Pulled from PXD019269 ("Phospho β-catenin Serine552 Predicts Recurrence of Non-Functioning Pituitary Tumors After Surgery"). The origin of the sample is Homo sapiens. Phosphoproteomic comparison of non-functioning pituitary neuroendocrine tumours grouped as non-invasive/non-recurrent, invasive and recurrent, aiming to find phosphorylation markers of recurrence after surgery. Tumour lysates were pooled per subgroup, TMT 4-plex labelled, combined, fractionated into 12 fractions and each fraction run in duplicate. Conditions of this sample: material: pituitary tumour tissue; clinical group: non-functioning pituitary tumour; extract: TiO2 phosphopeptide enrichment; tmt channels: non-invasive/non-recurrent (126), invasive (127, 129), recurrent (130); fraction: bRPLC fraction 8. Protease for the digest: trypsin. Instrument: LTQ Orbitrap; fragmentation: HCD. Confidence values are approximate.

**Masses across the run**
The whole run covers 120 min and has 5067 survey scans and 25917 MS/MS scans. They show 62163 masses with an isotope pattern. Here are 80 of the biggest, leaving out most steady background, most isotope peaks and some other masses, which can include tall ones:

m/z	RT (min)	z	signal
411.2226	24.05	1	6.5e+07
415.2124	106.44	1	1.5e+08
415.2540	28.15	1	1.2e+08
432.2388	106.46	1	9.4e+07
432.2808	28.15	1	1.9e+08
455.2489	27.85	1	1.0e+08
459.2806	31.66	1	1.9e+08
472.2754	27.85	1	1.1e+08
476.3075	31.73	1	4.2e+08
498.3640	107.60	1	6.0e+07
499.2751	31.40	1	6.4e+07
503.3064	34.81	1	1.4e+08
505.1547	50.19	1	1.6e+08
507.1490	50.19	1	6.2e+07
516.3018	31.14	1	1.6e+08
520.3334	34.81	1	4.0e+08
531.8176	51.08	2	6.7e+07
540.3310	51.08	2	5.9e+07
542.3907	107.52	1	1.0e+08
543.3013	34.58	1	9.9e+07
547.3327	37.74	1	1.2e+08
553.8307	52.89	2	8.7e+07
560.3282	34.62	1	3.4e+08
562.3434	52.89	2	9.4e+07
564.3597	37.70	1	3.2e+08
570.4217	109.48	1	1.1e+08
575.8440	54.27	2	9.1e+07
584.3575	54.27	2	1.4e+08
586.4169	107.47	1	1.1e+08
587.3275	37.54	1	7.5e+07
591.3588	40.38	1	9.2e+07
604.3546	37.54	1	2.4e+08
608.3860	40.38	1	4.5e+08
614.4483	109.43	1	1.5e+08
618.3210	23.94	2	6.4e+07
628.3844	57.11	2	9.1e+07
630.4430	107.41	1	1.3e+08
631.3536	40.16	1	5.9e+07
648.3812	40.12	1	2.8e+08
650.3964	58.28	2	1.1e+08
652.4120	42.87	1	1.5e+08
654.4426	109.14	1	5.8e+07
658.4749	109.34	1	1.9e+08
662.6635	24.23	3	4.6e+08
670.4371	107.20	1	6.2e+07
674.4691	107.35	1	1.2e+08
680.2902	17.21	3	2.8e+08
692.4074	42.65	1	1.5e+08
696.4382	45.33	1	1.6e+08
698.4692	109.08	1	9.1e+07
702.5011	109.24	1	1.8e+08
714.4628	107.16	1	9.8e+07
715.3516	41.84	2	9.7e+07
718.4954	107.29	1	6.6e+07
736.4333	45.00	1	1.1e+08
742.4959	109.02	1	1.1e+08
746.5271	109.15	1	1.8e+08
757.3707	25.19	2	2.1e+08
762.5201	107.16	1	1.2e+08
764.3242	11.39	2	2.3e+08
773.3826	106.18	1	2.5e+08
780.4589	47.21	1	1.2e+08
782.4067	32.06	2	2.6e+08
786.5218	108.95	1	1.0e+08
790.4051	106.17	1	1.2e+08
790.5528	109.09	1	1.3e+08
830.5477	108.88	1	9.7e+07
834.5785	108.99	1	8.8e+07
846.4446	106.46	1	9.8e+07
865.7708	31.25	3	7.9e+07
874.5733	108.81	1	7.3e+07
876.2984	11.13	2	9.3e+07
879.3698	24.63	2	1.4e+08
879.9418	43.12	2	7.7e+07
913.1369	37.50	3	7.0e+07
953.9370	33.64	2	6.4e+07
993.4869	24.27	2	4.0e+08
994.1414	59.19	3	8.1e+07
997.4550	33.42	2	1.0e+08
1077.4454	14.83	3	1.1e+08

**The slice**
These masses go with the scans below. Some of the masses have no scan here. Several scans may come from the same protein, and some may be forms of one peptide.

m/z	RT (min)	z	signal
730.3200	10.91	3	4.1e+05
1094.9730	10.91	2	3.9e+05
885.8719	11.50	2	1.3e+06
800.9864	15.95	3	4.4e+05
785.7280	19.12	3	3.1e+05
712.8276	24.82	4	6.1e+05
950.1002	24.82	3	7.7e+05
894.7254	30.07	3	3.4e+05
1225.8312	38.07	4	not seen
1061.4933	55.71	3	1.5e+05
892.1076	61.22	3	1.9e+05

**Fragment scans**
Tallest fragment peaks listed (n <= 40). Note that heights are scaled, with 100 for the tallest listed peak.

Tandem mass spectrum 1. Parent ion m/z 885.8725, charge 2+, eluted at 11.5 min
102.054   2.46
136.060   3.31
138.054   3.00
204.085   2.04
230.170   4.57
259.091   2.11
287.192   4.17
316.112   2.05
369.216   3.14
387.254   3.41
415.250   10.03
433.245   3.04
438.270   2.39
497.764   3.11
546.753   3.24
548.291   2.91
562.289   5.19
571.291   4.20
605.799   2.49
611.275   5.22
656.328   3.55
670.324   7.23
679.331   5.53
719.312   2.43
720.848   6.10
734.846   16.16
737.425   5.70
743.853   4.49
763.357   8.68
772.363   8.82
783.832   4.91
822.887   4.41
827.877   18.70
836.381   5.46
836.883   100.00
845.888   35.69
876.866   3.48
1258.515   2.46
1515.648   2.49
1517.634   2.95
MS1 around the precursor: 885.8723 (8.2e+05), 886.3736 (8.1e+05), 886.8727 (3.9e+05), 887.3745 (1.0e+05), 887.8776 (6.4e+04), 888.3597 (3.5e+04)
Ions assigned:
m/z 287.192: b1 +(+229.16)-G
m/z 415.250: b2 +Q
m/z 546.753: b7^2
m/z 611.275: b8^2 +E
m/z 719.312: b10^2 +SE
m/z 783.832: b11^2 +E
m/z 316.112: y3-H2O
m/z 1258.515: y11-H3PO4
m/z 737.425: b5-H3PO4
m/z 433.245: b6-H3PO4^2
m/z 497.764: b7-H3PO4^2
m/z 562.289: b8-H3PO4^2
m/z 605.799: b9-H3PO4^2
m/z 670.324: b10-H3PO4^2
m/z 734.846: b11-H3PO4^2
m/z 763.357: b12-H3PO4^2
m/z 387.254: a2
m/z 836.883: precursor-H3PO4^2
m/z 876.866: precursor-H2O^2
m/z 259.091: internal EE
m/z 102.054: E immonium
m/z 230.170: cleaved tag
Interpretation: (+229.16)-GQPRS(+79.97)QEESEEGE
Confidence in the match: very strong, 99%

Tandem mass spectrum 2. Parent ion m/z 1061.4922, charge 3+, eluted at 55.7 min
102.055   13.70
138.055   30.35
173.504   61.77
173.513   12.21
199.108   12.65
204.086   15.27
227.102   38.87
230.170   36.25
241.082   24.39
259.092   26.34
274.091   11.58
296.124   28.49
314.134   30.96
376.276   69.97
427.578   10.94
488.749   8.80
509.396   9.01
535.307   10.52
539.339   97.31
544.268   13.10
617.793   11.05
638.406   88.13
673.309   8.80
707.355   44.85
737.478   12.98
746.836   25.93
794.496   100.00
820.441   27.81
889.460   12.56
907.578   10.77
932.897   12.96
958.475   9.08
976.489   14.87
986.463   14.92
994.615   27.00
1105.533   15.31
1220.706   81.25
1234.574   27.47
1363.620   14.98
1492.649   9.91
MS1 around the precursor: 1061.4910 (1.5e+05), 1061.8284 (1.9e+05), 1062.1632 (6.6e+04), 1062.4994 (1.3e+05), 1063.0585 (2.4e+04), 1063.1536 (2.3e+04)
Ions assigned:
m/z 376.276: y1 +K(+229.16)
m/z 539.339: y2 +Y
m/z 638.406: y3 +V
m/z 737.478: y4 +V
m/z 794.496: y5 +G
m/z 907.578: y6 +L
m/z 994.615: y7 +S
m/z 1220.706: y9 +PE
m/z 535.307: b3 +(+229.16)-AAY
m/z 707.355: b5 +GD
m/z 820.441: b6 +L
m/z 889.460: b7-H3PO4
m/z 976.489: b8-H3PO4
m/z 1105.533: b9-H3PO4
m/z 1234.574: b10-H3PO4
m/z 1363.620: b11-H3PO4
m/z 199.108: internal EP-CO
m/z 227.102: internal EP
m/z 241.082: internal EE-H2O
m/z 259.092: internal EE
m/z 296.124: internal PES-H2O
m/z 314.134: internal PES
m/z 102.055: E immonium
m/z 230.170: cleaved tag
Interpretation: (+229.16)-AAYGDLS(+79.97)SEEEEENEPESLGVVYK(+229.16)
Confidence in the match: moderate, 75%
Next best: (+229.16)-AAYGDLSS(+79.97)EEEEENEPESLGVVYK(+229.16) - very weak, 25%
The site of the modification is ambiguous.

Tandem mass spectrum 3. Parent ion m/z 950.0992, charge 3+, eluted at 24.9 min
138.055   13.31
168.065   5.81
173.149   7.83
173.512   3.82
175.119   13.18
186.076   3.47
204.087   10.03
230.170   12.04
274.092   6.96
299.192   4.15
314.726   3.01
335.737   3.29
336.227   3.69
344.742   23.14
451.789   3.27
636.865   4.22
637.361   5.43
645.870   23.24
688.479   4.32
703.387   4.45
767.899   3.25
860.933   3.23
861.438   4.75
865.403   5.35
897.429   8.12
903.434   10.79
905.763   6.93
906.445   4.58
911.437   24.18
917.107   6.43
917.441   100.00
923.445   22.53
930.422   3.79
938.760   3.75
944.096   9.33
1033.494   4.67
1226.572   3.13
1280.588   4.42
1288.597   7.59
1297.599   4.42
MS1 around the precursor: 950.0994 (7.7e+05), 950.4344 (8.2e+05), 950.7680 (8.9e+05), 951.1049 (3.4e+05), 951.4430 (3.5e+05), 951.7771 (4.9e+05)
Ions assigned:
m/z 175.119: y1 +R
m/z 688.479: y3 +K(+229.16)R
m/z 344.742: y3^2
m/z 451.789: y5^2 +VD
m/z 645.870: y9^2
m/z 703.387: y10^2 +D
m/z 767.899: y11^2 +E
m/z 860.933: y13^2 +GE
m/z 1033.494: y16^2 +SEE
m/z 1226.572: y19^2 +QEE
m/z 336.227: y3-NH3^2
m/z 636.865: y9-H2O^2
m/z 637.361: y9-NH3^2
m/z 1288.597: b19-H3PO4^2
m/z 917.441: precursor-H3PO4^3
m/z 944.096: precursor-H2O^3
m/z 230.170: cleaved tag
m/z 861.438: y13^2 isotope
Interpretation: (+229.16)-S(+79.97)QEESEEGEEDATSEVDK(+229.16)RR
Confidence in the match: strong, 90%

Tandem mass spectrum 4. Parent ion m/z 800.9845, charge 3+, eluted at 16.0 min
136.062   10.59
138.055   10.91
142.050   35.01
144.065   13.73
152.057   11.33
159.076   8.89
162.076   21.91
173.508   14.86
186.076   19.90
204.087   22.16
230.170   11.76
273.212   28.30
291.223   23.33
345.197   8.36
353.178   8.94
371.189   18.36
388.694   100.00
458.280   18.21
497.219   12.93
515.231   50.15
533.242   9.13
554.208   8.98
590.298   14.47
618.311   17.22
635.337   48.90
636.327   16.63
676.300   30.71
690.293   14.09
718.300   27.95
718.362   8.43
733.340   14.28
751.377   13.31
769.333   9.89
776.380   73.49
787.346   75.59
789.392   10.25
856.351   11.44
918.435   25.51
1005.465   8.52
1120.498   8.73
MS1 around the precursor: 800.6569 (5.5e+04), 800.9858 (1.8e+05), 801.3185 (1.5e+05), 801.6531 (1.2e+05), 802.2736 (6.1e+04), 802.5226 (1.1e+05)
Ions assigned: none
Interpretation: not identified

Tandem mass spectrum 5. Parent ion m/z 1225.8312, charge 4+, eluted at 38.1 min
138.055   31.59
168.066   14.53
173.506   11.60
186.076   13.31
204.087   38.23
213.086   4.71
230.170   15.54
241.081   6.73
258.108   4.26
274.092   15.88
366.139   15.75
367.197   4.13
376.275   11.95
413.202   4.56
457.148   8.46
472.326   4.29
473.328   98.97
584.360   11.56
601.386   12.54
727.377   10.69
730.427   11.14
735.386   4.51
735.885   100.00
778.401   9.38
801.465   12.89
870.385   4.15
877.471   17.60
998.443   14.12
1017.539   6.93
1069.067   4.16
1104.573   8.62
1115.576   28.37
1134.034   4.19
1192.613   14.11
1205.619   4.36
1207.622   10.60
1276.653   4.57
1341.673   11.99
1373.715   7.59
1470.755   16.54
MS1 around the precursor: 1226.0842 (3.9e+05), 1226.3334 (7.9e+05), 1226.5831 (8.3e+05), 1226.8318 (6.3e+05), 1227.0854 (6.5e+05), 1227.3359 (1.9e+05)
Ions assigned:
m/z 376.275: y1 +K(+229.16)
m/z 778.401: y5
m/z 1192.613: b9
m/z 230.170: cleaved tag
Interpretation: (+229.16)-GRSSTARC(+57.02)SLFGSDFVNTFDGSM(+15.99)YSFAGYC(+57.02)SYLLAGGC(+57.02)QK(+229.16) isolated at M+1
Confidence in the match: weak, 55%
Next best: (+229.16)-PPQPPSSGPSDGGK(+229.16)DDDAFSESGEMEGFNSGLNSGGSTNSSPK(+229.16) isolated at M+1 - very weak, 10%
Another sequence also explains some of the peaks.

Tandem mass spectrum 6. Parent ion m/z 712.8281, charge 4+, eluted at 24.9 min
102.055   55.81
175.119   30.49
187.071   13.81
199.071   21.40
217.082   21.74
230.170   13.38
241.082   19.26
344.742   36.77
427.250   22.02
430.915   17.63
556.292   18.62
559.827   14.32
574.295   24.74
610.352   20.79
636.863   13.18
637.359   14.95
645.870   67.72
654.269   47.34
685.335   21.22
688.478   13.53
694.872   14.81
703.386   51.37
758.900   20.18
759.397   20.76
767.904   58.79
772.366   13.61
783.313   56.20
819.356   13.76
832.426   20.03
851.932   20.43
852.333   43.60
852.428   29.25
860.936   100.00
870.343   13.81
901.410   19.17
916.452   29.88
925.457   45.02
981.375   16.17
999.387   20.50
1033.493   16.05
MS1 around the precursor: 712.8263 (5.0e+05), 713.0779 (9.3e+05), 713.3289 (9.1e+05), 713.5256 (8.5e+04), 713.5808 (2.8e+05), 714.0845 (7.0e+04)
Same neutral mass as scan 3, in a different charge state and at about the same time. The peaks in common include scan 3's y1, y3, y3^2, y9^2, y10^2, y11^2, y13^2 and y16^2.
Ions assigned:
m/z 175.119: y1 +R
m/z 688.478: y3 +K(+229.16)R
m/z 344.742: y3^2
m/z 559.827: y7^2
m/z 610.352: y8^2 +T
m/z 645.870: y9^2 +A
m/z 430.915: y9^3
m/z 703.386: y10^2 +D
m/z 767.904: y11^2 +E
m/z 832.426: y12^2 +E
m/z 860.936: y13^2 +G
m/z 574.295: y13^3
m/z 925.457: y14^2 +E
m/z 1033.493: y16^2 +SE
m/z 654.269: b3 +(+229.16)-S(+79.97)QE
m/z 783.313: b4 +E
m/z 870.343: b5 +S
m/z 999.387: b6 +E
m/z 636.863: y9-H2O^2
m/z 637.359: y9-NH3^2
m/z 694.872: y10-NH3^2
m/z 758.900: y11-H2O^2
m/z 759.397: y11-NH3^2
m/z 851.932: y13-H2O^2
m/z 852.428: y13-NH3^2
m/z 916.452: y14-H2O^2
m/z 427.250: b2-H3PO4
m/z 556.292: b3-H3PO4
m/z 685.335: b4-H3PO4
m/z 772.366: b5-H3PO4
m/z 852.333: b5-H2O
m/z 901.410: b6-H3PO4
m/z 981.375: b6-H2O
m/z 187.071: internal EG
m/z 199.071: internal ES-H2O
m/z 217.082: internal ES
m/z 102.055: E immonium
m/z 230.170: cleaved tag
Interpretation: (+229.16)-S(+79.97)QEESEEGEEDATSEVDK(+229.16)RR
Confidence in the match: very strong, 99%

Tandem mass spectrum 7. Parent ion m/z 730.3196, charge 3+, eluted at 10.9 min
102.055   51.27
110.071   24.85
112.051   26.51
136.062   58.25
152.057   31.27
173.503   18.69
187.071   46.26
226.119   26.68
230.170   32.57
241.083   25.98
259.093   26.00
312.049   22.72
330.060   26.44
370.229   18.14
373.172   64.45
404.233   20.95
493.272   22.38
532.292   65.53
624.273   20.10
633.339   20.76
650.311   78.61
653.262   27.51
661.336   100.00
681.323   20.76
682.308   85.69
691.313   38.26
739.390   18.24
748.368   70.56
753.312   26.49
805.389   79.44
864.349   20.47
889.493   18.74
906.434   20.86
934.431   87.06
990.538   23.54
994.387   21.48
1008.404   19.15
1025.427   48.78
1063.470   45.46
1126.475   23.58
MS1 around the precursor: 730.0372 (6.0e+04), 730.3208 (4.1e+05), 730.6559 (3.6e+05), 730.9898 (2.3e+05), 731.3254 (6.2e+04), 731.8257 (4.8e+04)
Ions assigned:
m/z 373.172: y3 +PQE
m/z 624.273: y5 +NH
m/z 753.312: y6 +E
m/z 1025.427: y9 +GSQ
m/z 1126.475: y10 +T
m/z 404.233: b2 +(+229.16)-SS
m/z 532.292: b3 +Q
m/z 661.336: b4 +E
m/z 748.368: b5 +S
m/z 805.389: b6 +G
m/z 934.431: b7 +E
m/z 1063.470: b8 +E
m/z 259.093: y2-NH3
m/z 864.349: y7-NH3
m/z 1008.404: y9-NH3
m/z 633.339: a4
m/z 906.434: a7
m/z 187.071: internal GE
m/z 226.119: internal PQ
m/z 102.055: E immonium
m/z 110.071: H immonium
m/z 230.170: cleaved tag
Interpretation: (+229.16)-SSQESGEETGSQENHPQE
Confidence in the match: very strong, 99%

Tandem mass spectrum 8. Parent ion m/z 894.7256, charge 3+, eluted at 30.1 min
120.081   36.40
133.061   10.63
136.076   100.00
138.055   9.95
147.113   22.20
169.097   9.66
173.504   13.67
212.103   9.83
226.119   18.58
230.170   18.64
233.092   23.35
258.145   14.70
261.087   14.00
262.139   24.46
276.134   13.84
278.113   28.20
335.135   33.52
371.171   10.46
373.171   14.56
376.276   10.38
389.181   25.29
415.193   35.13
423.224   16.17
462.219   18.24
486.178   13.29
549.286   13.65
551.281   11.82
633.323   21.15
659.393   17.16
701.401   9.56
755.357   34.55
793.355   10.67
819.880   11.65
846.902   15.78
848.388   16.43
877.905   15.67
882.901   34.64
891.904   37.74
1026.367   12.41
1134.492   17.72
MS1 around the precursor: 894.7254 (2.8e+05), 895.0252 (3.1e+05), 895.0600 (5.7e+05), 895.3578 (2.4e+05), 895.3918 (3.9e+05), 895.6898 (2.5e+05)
Ions assigned:
m/z 133.061: y1 +N
m/z 415.193: y5
m/z 549.286: b3 +(+229.16)-GFD
m/z 793.355: b5 +ED
m/z 633.323: b7^2 +K(+229.16)D
m/z 755.357: b9^2 +ED
m/z 819.880: b10^2 +E
m/z 848.388: b11^2 +G
m/z 891.904: b12^2 +S
m/z 1134.492: b17^2
m/z 882.901: b12-H2O^2
m/z 212.103: internal PGG
m/z 226.119: internal PAG
m/z 486.178: internal PGGC(+57.02)N
m/z 120.081: F immonium
m/z 230.170: cleaved tag
Interpretation: (+229.16)-GFDEDK(+229.16)DEDEGSPGGC(+57.02)NPAGGN
Confidence in the match: strong, 90%

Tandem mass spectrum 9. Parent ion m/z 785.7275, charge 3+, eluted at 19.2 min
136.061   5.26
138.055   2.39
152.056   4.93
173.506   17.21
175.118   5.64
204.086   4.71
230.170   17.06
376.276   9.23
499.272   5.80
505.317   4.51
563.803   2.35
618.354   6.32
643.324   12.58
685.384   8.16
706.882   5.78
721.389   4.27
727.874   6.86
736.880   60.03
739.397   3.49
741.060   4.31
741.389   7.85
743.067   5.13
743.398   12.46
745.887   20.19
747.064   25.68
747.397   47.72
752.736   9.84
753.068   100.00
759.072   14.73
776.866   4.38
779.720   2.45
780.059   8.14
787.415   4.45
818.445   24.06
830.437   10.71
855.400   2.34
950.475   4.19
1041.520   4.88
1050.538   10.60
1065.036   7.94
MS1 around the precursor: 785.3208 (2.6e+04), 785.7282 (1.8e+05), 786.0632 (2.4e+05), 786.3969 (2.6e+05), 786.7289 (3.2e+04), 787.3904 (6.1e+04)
Ions assigned:
m/z 376.276: y1 +K(+229.16)
m/z 505.317: y2 +E
m/z 721.389: y4 +SE
m/z 818.445: y5 +P
m/z 685.384: b4
m/z 499.272: b7-H3PO4^2
m/z 753.068: precursor-H3PO4^3
m/z 779.720: precursor-H2O^3
m/z 780.059: precursor-NH3^3
m/z 230.170: cleaved tag
Interpretation: (+229.16)-SRPDRSS(+79.97)QGGSLPSEEK(+229.16)
Confidence in the match: weak, 50%
Next best: (+229.16)-SRPDRS(+79.97)SQGGSLPSEEK(+229.16) - very weak, 30%; (+229.16)-SRPDRSSQGGS(+79.97)LPSEEK(+229.16) - very weak, 5%
The site of the modification is ambiguous.

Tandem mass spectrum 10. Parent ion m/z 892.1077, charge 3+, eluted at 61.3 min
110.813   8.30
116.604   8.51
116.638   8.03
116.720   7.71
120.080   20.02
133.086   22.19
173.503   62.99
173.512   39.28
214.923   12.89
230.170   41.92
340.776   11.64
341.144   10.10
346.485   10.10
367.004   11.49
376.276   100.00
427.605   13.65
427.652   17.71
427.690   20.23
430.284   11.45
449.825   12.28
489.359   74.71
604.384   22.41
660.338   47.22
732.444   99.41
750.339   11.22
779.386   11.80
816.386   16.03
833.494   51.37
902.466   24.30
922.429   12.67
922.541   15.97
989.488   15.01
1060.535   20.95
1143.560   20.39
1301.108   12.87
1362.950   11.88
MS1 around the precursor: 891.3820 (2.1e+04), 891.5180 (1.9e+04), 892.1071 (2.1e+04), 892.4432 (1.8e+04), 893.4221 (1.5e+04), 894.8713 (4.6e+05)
Ions assigned:
m/z 376.276: y1 +K(+229.16)
m/z 489.359: y2 +L
m/z 604.384: y3 +D
m/z 732.444: y5 +GA
m/z 833.494: y6 +T
m/z 430.284: b2 +(+229.16)-SL
m/z 660.338: b4 +DD
m/z 902.466: b6 +LE
m/z 989.488: b7 +S
m/z 1060.535: b8 +A
m/z 230.170: cleaved tag
Interpretation: (+229.16)-SLDDLESATVS(+79.97)DGELTGADLK(+229.16)
Confidence in the match: moderate, 65%
Next best: (+229.16)-SLDDLESAT(+79.97)VSDGELTGADLK(+229.16) - very weak, 35%
The site of the modification is ambiguous.

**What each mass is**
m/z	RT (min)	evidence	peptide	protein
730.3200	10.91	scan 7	(+229.16)-SSQESGEETGSQENHPQE	CHGB
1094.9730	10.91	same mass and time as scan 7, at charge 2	(+229.16)-SSQESGEETGSQENHPQE	CHGB
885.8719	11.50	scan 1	(+229.16)-GQPRS(+79.97)QEESEEGE	CHGB
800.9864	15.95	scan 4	unknown	-
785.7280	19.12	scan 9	(+229.16)-SRPDRSS(+79.97)QGGSLPSEEK(+229.16) (site uncertain)	CHGB
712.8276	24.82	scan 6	(+229.16)-S(+79.97)QEESEEGEEDATSEVDK(+229.16)RR	CHGB
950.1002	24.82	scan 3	(+229.16)-S(+79.97)QEESEEGEEDATSEVDK(+229.16)RR	CHGB
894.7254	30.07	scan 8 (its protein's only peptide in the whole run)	(+229.16)-GFDEDK(+229.16)DEDEGSPGGC(+57.02)NPAGGN	USP35 (rests on one peptide)
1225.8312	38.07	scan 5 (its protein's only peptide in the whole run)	(+229.16)-GRSSTARC(+57.02)SLFGSDFVNTFDGSM(+15.99)YSFAGYC(+57.02)SYLLAGGC(+57.02)QK(+229.16) isolated at M+1 (uncertain)	VWF, if the peptide is right (rests on one peptide)
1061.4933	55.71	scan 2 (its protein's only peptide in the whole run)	(+229.16)-AAYGDLS(+79.97)SEEEEENEPESLGVVYK(+229.16) (site uncertain)	RNF113A (rests on one peptide)
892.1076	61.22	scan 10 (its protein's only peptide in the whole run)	(+229.16)-SLDDLESATVS(+79.97)DGELTGADLK(+229.16) (site uncertain)	RGS12 (rests on one peptide)

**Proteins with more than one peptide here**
- Scans 1, 3, 6, 7 and 9: 4 peptides of Secretogranin-1 (CHGB, P05060). These scans cover residues 235-252, 255-278 and 288-304 of its 677 residues.